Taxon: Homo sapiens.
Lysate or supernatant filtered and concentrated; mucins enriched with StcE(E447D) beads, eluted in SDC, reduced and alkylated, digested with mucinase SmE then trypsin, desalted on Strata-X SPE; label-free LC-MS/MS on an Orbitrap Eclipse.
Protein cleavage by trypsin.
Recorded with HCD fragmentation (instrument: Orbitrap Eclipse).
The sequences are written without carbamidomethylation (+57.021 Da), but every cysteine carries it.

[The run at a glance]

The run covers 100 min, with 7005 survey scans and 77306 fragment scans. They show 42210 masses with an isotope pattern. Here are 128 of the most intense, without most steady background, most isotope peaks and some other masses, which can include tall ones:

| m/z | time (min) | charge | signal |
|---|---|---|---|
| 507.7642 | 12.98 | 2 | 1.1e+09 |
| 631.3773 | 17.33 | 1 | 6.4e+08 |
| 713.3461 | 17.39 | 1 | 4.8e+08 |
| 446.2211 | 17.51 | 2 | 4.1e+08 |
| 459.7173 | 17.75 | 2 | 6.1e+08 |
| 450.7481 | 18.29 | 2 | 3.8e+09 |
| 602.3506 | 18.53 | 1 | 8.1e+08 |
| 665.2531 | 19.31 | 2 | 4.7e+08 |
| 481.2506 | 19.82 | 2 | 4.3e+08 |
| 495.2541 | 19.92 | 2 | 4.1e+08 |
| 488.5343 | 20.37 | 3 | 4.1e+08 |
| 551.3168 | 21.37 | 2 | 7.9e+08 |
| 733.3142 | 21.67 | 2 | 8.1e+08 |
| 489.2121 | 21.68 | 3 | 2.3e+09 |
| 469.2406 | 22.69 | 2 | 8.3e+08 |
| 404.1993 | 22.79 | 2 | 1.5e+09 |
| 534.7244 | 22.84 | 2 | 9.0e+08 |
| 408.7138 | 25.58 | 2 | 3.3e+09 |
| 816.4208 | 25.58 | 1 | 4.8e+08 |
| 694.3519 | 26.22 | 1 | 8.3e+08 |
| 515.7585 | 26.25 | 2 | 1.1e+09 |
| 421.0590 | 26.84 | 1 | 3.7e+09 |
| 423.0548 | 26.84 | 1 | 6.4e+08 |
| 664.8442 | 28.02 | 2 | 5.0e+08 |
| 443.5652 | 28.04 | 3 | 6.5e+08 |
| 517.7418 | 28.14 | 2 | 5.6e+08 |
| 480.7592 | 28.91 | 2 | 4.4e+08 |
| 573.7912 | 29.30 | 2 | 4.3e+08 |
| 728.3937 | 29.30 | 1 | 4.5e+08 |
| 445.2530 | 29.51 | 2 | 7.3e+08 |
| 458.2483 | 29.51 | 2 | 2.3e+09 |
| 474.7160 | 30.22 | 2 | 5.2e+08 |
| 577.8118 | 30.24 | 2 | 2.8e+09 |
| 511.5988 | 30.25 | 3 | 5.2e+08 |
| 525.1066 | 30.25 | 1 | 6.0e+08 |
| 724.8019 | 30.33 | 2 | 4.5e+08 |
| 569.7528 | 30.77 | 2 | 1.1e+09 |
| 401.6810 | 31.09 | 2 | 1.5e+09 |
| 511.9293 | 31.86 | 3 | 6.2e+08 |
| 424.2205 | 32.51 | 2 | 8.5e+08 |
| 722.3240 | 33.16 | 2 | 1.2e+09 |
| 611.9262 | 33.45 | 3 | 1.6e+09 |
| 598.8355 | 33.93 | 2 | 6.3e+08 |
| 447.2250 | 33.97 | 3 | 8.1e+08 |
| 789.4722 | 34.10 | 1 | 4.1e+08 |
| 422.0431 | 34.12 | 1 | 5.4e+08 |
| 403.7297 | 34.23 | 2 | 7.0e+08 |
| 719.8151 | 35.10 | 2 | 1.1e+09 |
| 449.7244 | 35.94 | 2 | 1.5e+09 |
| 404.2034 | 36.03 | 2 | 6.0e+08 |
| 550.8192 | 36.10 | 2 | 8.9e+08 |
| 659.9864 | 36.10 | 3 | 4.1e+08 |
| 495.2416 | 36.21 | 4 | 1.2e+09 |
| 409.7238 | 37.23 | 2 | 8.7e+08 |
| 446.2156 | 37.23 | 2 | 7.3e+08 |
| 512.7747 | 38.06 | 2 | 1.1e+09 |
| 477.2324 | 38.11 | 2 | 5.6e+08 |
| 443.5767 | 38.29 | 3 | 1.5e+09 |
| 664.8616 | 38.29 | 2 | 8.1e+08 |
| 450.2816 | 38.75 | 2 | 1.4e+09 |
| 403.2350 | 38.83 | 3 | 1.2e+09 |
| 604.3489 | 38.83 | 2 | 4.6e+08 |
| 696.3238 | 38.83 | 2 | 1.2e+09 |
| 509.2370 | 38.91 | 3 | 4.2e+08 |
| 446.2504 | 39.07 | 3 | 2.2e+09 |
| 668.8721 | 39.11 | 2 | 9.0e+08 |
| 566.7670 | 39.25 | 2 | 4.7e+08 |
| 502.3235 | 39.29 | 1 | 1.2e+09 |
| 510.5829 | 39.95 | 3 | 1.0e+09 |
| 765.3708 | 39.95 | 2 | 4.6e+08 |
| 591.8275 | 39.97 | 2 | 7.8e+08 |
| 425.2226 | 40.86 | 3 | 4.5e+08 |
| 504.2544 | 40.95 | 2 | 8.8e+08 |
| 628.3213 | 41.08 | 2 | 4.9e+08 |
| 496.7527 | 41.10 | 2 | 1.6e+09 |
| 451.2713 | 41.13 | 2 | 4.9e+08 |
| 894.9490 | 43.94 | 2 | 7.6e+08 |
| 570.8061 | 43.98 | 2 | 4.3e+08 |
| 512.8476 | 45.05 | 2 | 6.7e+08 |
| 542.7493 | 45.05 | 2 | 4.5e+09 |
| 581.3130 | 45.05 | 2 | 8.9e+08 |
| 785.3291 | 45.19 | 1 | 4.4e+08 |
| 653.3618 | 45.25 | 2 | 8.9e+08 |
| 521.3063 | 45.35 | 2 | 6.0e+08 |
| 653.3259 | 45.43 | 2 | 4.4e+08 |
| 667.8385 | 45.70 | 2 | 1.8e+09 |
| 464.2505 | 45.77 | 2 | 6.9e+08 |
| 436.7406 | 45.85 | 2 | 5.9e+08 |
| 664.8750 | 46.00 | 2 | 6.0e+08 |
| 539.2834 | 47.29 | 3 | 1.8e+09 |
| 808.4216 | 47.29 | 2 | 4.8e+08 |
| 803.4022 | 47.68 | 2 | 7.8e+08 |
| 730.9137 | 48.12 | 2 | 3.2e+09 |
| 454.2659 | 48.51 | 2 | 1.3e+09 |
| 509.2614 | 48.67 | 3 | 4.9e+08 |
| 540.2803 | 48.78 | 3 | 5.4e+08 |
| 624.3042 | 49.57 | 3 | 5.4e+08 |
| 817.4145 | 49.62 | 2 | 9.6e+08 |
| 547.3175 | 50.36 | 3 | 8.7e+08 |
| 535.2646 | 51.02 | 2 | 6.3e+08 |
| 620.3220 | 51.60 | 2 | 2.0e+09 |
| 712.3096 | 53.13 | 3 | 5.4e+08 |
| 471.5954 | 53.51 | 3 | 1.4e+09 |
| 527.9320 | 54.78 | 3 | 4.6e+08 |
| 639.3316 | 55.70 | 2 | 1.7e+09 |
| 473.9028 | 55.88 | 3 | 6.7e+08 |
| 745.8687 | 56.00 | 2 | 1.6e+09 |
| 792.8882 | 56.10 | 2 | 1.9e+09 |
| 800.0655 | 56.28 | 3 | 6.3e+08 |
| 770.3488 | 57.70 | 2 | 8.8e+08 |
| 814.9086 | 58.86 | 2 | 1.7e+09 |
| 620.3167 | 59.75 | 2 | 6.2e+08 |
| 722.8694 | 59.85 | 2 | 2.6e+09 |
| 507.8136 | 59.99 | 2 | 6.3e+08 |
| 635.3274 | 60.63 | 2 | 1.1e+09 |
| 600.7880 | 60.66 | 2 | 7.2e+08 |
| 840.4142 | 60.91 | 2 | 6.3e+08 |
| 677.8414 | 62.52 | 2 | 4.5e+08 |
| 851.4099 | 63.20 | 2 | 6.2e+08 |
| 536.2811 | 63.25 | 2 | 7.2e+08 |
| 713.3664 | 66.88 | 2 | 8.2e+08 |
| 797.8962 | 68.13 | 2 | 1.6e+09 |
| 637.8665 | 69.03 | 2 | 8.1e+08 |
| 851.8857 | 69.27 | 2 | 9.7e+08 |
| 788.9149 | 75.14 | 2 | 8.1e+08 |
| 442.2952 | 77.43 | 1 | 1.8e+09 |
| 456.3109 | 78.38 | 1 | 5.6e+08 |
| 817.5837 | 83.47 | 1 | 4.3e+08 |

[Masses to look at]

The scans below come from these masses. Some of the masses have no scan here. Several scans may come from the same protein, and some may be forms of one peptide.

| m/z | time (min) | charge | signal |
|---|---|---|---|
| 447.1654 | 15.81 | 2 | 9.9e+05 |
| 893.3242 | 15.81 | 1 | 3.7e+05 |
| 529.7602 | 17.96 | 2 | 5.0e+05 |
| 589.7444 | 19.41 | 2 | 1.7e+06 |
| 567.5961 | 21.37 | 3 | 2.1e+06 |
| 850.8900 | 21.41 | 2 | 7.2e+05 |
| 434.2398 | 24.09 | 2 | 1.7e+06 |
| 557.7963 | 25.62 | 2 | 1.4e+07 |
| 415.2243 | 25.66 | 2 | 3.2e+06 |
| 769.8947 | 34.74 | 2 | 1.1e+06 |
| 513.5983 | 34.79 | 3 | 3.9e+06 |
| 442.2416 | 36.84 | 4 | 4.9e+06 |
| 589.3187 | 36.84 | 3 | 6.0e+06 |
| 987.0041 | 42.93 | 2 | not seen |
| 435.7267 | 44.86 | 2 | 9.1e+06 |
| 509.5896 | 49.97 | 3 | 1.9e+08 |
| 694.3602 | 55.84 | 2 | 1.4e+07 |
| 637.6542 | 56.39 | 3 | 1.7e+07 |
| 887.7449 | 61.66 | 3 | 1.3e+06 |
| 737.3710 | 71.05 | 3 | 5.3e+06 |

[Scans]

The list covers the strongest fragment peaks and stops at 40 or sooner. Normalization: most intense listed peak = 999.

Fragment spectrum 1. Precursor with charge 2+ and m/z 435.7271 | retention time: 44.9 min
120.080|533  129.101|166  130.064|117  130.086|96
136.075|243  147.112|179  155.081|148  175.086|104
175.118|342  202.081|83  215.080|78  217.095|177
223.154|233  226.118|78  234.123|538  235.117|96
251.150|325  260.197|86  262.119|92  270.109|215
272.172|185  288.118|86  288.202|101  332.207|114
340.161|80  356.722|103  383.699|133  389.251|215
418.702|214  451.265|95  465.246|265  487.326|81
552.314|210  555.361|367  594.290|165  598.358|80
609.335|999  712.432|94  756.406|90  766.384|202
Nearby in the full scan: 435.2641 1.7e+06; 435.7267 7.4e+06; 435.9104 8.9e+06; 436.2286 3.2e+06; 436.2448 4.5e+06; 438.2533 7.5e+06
Match: NFGYTLR
Probability correct: 99%
Source protein: Heparin cofactor 2 (SERPIND1, P05546)
Peak identities: 120.080 -> Imm-F, 136.075 -> Imm-Y, 175.118 -> y1+, 234.123 -> a2+, 262.119 -> b2+, 288.202 -> y2+, 389.251 -> y3+, 552.314 -> y4+, 609.335 -> y5+, 756.406 -> y6+
Another precursor seems to contribute: HLVDEPQNLIK (3+, m/z 435.91): 147.112 -> y1+, 251.150 -> b2+, 260.197 -> y2+, 465.246 -> b4+, 487.326 -> y4+, 594.290 -> b5+, 712.432 -> y6+

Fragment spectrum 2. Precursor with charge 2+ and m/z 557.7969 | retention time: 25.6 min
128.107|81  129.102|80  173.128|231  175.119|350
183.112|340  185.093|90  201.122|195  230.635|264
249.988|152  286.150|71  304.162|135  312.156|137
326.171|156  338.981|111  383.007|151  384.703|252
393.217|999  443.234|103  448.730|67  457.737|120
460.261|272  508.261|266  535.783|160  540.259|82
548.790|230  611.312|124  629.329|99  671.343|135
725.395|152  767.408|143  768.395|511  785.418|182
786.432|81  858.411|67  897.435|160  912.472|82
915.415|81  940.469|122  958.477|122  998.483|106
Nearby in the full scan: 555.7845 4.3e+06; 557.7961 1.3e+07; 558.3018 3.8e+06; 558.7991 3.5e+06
Match: VTEPLDRER
Probability correct: 99%
Source protein: Cadherin-1 (CDH1, P12830)
Peak identities: 173.128 -> a2+, 175.119 -> y1+, 183.112 -> b2-H2O+, 201.122 -> b2+, 286.150 -> y2-H2O+, 304.162 -> y2+, 312.156 -> b3-H2O+, 326.171 -> internal PLD, 384.703 -> y6-NH3++, 393.217 -> y6++, 443.234 -> y3-NH3+, 448.730 -> y7-H2O++, 457.737 -> y7++, 460.261 -> y3+, 508.261 -> y8++, 548.790 -> precursor-H2O++, 611.312 -> internal PLDRE, 671.343 -> y5-NH3+, 767.408 -> y6-H2O+, 768.395 -> y6-NH3+, 785.418 -> y6+, 897.435 -> y7-NH3+, 912.472 -> a8+, 940.469 -> b8+, 998.483 -> y8-NH3+

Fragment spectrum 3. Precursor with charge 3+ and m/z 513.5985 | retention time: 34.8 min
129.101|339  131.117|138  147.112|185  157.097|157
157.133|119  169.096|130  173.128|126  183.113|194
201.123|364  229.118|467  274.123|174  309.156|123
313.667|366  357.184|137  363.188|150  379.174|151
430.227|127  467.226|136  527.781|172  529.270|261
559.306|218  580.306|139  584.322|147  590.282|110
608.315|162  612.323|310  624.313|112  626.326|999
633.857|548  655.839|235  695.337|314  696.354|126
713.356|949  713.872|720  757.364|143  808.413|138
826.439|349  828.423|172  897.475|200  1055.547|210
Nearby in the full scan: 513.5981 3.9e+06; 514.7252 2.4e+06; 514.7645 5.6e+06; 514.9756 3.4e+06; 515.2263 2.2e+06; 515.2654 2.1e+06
Match: LDSPAGTALSPSGHTK
Probability correct: 99%
Source protein: Pyrroline-5-carboxylate reductase 1, mitochondrial (PYCR1, P32322)
Peak identities: 129.101 -> y1-H2O+, 147.112 -> y1+, 169.096 -> internal PA, 201.123 -> a2+, 229.118 -> b2+, 313.667 -> y6++, 357.184 -> y7++, 379.174 -> internal PSGH, 529.270 -> y5+, 608.315 -> y6-H2O+, 612.323 -> y13++, 626.326 -> y6+, 655.839 -> y14++, 695.337 -> b8-H2O+, 713.356 -> b8+, 808.413 -> b9-H2O+, 826.439 -> b9+, 897.475 -> y9+, 1055.547 -> y11+

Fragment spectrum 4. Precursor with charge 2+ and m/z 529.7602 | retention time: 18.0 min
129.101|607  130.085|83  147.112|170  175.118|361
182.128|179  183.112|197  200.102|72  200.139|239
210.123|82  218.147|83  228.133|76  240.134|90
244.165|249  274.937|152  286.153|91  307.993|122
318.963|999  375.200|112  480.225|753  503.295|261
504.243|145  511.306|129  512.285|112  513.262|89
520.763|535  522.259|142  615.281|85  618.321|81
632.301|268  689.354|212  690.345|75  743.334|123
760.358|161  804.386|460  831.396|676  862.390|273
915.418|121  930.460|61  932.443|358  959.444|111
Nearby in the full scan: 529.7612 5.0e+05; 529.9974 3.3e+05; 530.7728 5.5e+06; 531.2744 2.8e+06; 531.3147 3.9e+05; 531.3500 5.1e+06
Match: QVAQQEAER
Probability correct: 90%
Source protein: Prohibitin 1 (PHB1, P35232)
Peak identities: 175.118 -> y1+, 200.139 -> a2+, 210.123 -> b2-H2O+, 228.133 -> b2+, 286.153 -> y2-H2O+, 375.200 -> y3+, 504.243 -> y4+, 520.763 -> precursor-H2O++, 615.281 -> y5-NH3+, 632.301 -> y5+, 743.334 -> y6-NH3+, 760.358 -> y6+, 831.396 -> y7+, 930.460 -> y8+

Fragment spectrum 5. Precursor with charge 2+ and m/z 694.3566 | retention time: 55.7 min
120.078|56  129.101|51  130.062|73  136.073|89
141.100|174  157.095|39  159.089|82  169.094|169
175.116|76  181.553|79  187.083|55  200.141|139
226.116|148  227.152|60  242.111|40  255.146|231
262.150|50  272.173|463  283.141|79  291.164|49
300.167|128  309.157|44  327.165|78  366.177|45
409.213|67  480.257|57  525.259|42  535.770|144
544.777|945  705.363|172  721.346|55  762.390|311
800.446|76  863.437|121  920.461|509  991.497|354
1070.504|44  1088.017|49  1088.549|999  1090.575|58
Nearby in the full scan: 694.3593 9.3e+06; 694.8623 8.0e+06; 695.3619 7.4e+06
Match: WLPAGTGPQAFSR
Probability correct: 99%
Source protein: Vasodilator-stimulated phosphoprotein (VASP, P50552)
Peak identities: 120.078 -> Imm-F, 159.089 -> Imm-W, 175.116 -> y1+, 262.150 -> y2+, 272.173 -> a2+, 283.141 -> internal GPQ, 300.167 -> b2+, 327.165 -> internal PAGT, 409.213 -> y3+, 480.257 -> y4+, 535.770 -> y11-H2O++, 544.777 -> y11++, 705.363 -> y6+, 762.390 -> y7+, 863.437 -> y8+, 920.461 -> y9+, 991.497 -> y10+, 1088.549 -> y11+

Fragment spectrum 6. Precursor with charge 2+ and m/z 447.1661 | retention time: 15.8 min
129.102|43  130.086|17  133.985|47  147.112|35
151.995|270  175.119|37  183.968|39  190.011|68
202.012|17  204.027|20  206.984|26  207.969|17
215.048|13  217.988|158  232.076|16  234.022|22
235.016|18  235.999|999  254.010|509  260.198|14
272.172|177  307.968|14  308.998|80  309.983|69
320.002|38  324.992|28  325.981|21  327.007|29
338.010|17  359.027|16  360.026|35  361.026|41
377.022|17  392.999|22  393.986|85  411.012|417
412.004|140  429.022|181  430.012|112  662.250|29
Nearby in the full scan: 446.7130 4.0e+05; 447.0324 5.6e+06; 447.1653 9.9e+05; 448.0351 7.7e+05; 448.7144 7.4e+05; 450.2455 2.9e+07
Match: ACDCDPR
Probability correct: 90%
Source protein: Laminin subunit beta-1 (LAMB1, P07942)
Peak identities: 175.119 -> y1+, 232.076 -> b2+, 272.172 -> y2+, 662.250 -> y5+

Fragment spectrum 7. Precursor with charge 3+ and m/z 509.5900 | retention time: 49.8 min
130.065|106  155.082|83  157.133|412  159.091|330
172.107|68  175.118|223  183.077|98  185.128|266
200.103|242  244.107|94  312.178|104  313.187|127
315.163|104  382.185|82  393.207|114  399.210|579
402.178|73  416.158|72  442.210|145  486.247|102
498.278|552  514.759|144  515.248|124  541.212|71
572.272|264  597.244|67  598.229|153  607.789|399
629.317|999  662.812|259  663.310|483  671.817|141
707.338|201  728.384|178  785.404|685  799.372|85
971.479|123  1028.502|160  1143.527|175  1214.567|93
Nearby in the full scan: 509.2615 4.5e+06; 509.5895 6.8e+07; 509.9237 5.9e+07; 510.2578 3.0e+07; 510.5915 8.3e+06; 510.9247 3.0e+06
Match: IRNDPDDPEATKR
Probability correct: 25%
Runners-up: other (confidence 75%)
Source protein: Spermine oxidase (SMOX, Q9NWM0), if the peptide is right
Peak identities: 175.118 -> y1+, 514.759 -> y9++, 572.272 -> y10++, 707.338 -> y12++, 1028.502 -> y9+, 1143.527 -> y10+
Another precursor seems to contribute: LAQANGWGVMVSHR (3+, m/z 509.26): 185.128 -> b2+, 312.178 -> y2+, 313.187 -> b3+, 399.210 -> y3+, 498.278 -> y4+, 629.317 -> y5+, 728.384 -> y6+, 785.404 -> y7+

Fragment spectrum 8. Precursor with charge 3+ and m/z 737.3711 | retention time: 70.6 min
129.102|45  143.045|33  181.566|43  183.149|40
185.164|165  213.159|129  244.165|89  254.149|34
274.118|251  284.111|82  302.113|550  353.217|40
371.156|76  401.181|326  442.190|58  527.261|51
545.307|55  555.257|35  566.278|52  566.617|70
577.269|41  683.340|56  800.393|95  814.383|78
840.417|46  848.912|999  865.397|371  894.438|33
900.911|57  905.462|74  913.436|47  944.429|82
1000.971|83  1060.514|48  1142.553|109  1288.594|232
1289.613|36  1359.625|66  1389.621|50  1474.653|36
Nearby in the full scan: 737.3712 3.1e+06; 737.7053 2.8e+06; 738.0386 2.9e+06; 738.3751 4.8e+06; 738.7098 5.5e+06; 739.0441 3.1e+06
Match: DWVIPPISCPENEKGPFPK
Probability correct: 90%
Source protein: Cadherin-1 (CDH1, P12830)
Peak identities: 129.102 -> y1-H2O+, 185.164 -> internal VI-CO, 213.159 -> internal VI, 244.165 -> y2+, 274.118 -> a2+, 302.113 -> b2+, 401.181 -> b3+, 545.307 -> y5+, 555.257 -> internal PPISC, 800.393 -> y14++, 848.912 -> y15++, 905.462 -> y16++

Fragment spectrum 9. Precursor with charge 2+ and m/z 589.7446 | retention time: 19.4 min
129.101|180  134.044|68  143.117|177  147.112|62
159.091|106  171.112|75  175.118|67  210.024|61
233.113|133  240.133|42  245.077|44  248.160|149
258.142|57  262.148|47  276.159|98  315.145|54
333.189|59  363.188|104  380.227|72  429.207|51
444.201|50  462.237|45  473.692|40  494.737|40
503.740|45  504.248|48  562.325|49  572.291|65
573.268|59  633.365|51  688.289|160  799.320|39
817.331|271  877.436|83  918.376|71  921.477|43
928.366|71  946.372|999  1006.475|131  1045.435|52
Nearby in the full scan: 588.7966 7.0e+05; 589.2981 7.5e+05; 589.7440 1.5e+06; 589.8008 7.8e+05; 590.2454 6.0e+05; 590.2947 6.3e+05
Match: KGAGDGSDEEVD
Probability correct: 99%
Source protein: Myosin-9 (MYH9, P35579)
Peak identities: 134.044 -> y1+, 233.113 -> y2+, 240.133 -> b3-NH3+, 245.077 -> internal DE, 429.207 -> b5+, 473.692 -> b10++, 573.268 -> b7+, 688.289 -> b8+, 799.320 -> b9-H2O+, 817.331 -> b9+, 918.376 -> a10+, 928.366 -> b10-H2O+, 946.372 -> b10+, 1045.435 -> b11+

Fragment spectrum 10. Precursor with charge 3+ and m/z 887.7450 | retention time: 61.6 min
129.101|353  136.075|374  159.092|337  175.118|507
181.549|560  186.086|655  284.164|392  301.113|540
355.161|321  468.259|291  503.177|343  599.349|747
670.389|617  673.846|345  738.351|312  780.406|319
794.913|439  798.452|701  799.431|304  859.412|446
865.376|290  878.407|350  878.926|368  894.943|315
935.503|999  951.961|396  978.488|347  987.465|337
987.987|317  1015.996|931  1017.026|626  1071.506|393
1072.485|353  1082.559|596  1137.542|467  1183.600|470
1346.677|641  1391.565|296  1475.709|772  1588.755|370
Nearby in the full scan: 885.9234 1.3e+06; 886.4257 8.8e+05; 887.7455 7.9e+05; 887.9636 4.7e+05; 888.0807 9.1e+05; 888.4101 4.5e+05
Match: ANDSDQGANAEIEYTFHQAPEVVR
Probability correct: 99%
Source protein: Protocadherin-1 (PCDH1, Q08174)
Peak identities: 136.075 -> Imm-Y, 175.118 -> y1+, 186.086 -> b2+, 301.113 -> b3+, 468.259 -> y8++, 503.177 -> b5+, 599.349 -> y5+, 670.389 -> y6+, 673.846 -> y11++, 794.913 -> y13++, 798.452 -> y7+, 894.943 -> y15++, 935.503 -> y8+, 951.961 -> y16++, 978.488 -> y17-H2O++, 1015.996 -> y18++, 1071.506 -> y19-NH3++, 1082.559 -> y9+, 1137.542 -> y20++, 1183.600 -> y10+, 1346.677 -> y11+, 1475.709 -> y12+

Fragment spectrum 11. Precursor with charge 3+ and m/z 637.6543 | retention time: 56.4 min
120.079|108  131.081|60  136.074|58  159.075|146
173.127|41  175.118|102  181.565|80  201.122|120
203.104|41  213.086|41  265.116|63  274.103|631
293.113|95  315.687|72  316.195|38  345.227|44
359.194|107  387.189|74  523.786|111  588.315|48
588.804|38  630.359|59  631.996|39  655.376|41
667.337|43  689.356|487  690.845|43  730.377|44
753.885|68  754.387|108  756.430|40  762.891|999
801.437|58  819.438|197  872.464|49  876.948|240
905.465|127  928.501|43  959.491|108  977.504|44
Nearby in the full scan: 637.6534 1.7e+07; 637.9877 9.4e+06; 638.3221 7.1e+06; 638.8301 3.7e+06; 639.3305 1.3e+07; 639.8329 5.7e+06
Match: TGDIFTTETSIDREGLR
Probability correct: 99%
Source protein: Protocadherin-1 (PCDH1, Q08174)
Peak identities: 120.079 -> Imm-F, 131.081 -> a2+, 159.075 -> b2+, 175.118 -> y1+, 201.122 -> internal SI, 203.104 -> internal TT, 274.103 -> b3+, 315.687 -> y5++, 345.227 -> y3+, 359.194 -> a4+, 387.189 -> b4+, 523.786 -> y9++, 588.315 -> y10++, 630.359 -> y5+, 689.356 -> y12++, 753.885 -> y13-H2O++, 754.387 -> y13-NH3++, 762.891 -> y13++, 819.438 -> y14++, 876.948 -> y15++, 905.465 -> y16++, 928.501 -> y8-NH3+

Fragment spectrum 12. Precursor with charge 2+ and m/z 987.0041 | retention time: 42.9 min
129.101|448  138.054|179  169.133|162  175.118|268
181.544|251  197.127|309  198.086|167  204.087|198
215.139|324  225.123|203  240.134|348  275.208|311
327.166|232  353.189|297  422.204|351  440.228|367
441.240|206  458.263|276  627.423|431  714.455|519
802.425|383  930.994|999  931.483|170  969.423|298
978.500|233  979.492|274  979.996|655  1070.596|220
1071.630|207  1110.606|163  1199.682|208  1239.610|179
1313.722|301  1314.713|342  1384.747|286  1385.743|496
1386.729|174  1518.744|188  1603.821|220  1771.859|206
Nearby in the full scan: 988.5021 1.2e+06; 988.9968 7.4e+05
Match: ELQSMADQEQVSPAAIKK
Probability correct: 90%
Source protein: Pyrroline-5-carboxylate reductase 1, mitochondrial (PYCR1, P32322)
Peak identities: 129.101 -> y1-H2O+, 215.139 -> a2+, 225.123 -> b2-H2O+, 240.134 -> internal PAA, 275.208 -> y2+, 327.166 -> internal SPAA, 353.189 -> b3-H2O+, 627.423 -> y6+, 714.455 -> y7+, 978.500 -> precursor-NH3++, 1313.722 -> y12+, 1384.747 -> y13+

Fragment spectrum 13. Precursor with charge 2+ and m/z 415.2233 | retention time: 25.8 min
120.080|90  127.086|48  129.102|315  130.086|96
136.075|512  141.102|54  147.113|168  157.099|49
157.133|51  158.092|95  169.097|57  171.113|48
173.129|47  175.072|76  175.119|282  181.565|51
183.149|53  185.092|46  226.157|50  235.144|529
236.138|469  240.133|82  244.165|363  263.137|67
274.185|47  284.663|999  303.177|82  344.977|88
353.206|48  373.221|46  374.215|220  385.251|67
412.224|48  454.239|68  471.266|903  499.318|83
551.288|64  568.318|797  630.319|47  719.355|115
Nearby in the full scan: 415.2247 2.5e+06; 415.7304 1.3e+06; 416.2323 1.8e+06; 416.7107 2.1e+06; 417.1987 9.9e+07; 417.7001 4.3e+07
Match: DSQAALPK
Probability correct: 60%
Runners-up: other (confidence 40%)
Source protein: Drebrin (DBN1, Q16643), if the peptide is right
Peak identities: 129.102 -> y1-H2O+, 130.086 -> y1-NH3+, 147.113 -> y1+, 175.072 -> a2+, 226.157 -> y2-H2O+, 244.165 -> y2+, 499.318 -> y5+

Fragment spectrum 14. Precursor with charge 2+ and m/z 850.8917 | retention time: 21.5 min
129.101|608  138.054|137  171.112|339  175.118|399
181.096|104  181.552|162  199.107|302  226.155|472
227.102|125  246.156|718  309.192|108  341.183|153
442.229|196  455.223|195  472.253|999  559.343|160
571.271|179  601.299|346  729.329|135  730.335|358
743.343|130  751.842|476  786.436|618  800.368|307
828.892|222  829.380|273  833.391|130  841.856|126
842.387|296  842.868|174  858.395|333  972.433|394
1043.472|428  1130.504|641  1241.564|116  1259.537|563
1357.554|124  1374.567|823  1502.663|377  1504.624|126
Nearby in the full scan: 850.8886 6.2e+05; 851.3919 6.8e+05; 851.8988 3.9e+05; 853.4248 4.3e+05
Match: TPKDESANQEEPEAR
Probability correct: 99%
Source protein: Vasodilator-stimulated phosphoprotein (VASP, P50552)
Peak identities: 171.112 -> a2+, 175.118 -> y1+, 181.096 -> b2-H2O+, 199.107 -> b2+, 226.155 -> internal PK, 227.102 -> internal EP, 246.156 -> y2+, 309.192 -> b3-H2O+, 341.183 -> internal PKD, 442.229 -> b4+, 455.223 -> y4-NH3+, 472.253 -> y4+, 571.271 -> b5+, 601.299 -> y5+, 729.329 -> b7+, 730.335 -> y6+, 751.842 -> y13++, 800.368 -> y14++, 842.387 -> precursor-NH3++, 858.395 -> y7+, 972.433 -> y8+, 1043.472 -> y9+, 1130.504 -> y10+, 1259.537 -> y11+, 1357.554 -> y12-NH3+, 1374.567 -> y12+, 1502.663 -> y13+

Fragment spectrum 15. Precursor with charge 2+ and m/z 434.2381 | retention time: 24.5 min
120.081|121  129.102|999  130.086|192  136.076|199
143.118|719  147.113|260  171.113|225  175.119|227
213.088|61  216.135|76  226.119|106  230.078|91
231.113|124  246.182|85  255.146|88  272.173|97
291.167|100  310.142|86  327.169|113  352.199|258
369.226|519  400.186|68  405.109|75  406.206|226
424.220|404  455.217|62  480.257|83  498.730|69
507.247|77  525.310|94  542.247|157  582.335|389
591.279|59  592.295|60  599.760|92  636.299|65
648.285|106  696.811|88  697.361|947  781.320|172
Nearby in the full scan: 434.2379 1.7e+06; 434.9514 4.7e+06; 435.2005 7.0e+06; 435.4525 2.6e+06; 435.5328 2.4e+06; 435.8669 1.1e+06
Match: AVDGGVPPR
Probability correct: 99%
Source protein: Protocadherin-1 (PCDH1, Q08174)
Peak identities: 143.118 -> a2+, 171.113 -> b2+, 175.119 -> y1+, 230.078 -> internal DGG, 255.146 -> y2-NH3+, 272.173 -> y2+, 352.199 -> y3-NH3+, 369.226 -> y3+, 400.186 -> b5+, 525.310 -> y5+, 582.335 -> y6+, 697.361 -> y7+

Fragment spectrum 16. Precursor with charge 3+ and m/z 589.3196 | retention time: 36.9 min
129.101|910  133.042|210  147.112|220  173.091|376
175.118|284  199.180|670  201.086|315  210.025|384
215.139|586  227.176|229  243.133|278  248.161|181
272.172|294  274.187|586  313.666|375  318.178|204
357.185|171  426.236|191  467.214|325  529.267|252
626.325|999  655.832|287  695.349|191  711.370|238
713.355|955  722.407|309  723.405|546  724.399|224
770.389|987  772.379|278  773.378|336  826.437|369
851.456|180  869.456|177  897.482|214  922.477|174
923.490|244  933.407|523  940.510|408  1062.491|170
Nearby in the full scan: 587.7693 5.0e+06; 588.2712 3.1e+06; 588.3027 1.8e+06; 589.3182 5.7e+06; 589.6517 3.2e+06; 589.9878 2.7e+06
Relative to scan 3, the neutral mass is about 227.16 Da heavier. Shared peaks include that scan's y1+, y5+, y6+, y6++, y7++, y9+ and y14++. Moved by the same mass: scan 3's b8+ to 940.510 (b10+ here).
Match: VKLDSPAGTALSPSGHTK
Probability correct: 90%
Source protein: Pyrroline-5-carboxylate reductase 1, mitochondrial (PYCR1, P32322)
Peak identities: 129.101 -> y1-H2O+, 147.112 -> y1+, 248.161 -> y2+, 313.666 -> y6++, 357.185 -> y7++, 426.236 -> b9-H2O++, 529.267 -> y5+, 626.325 -> y6+, 655.832 -> y14++, 695.349 -> y7-H2O+, 713.355 -> y7+, 826.437 -> y8+, 851.456 -> b9-H2O+, 869.456 -> b9+, 897.482 -> y9+, 923.490 -> b10-NH3+, 940.510 -> b10+

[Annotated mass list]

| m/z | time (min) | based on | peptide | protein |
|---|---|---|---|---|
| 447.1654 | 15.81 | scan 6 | ACDCDPR | LAMB1 |
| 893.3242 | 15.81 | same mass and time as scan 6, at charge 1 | ACDCDPR | LAMB1 |
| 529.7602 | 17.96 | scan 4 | QVAQQEAER | PHB1 |
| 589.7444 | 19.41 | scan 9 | KGAGDGSDEEVD | MYH9 |
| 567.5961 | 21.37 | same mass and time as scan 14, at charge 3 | TPKDESANQEEPEAR | VASP |
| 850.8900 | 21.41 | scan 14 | TPKDESANQEEPEAR | VASP |
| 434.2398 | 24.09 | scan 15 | AVDGGVPPR | PCDH1 |
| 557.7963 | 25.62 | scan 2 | VTEPLDRER | CDH1 |
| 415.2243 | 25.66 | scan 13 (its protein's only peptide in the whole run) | DSQAALPK (uncertain) | DBN1, if the peptide is right (rests on one peptide) |
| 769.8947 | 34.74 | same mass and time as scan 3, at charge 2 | LDSPAGTALSPSGHTK | PYCR1 |
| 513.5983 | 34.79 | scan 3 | LDSPAGTALSPSGHTK | PYCR1 |
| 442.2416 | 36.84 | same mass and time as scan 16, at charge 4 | VKLDSPAGTALSPSGHTK | PYCR1 |
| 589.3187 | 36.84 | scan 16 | VKLDSPAGTALSPSGHTK | PYCR1 |
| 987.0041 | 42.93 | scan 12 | ELQSMADQEQVSPAAIKK | PYCR1 |
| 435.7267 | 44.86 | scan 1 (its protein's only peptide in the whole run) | NFGYTLR | SERPIND1 (rests on one peptide) |
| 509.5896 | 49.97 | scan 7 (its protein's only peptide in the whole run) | IRNDPDDPEATKR (only a guess) | SMOX, if the peptide is right (rests on one peptide) |
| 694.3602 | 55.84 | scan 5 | WLPAGTGPQAFSR | VASP |
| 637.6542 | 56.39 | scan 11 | TGDIFTTETSIDREGLR | PCDH1 |
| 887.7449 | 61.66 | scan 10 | ANDSDQGANAEIEYTFHQAPEVVR | PCDH1 |
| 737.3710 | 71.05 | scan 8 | DWVIPPISCPENEKGPFPK | CDH1 |

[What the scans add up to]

- Scans 2 and 8: 2 peptides of Cadherin-1 (CDH1, P12830). These scans cover residues 155-173 and 216-224 of its 882 residues.
- Scans 3, 12 and 16: 3 peptides of Pyrroline-5-carboxylate reductase 1, mitochondrial (PYCR1, P32322). These scans cover residues 267-284 and 290-307 of its 319 residues.
- Scans 5 and 14: 2 peptides of Vasodilator-stimulated phosphoprotein (VASP, P50552). These scans cover residues 23-35 and 284-298 of its 380 residues.
- Scans 10, 11 and 15: 3 peptides of Protocadherin-1 (PCDH1, Q08174). These scans cover residues 105-121, 304-327 and 687-695 of its 1060 residues.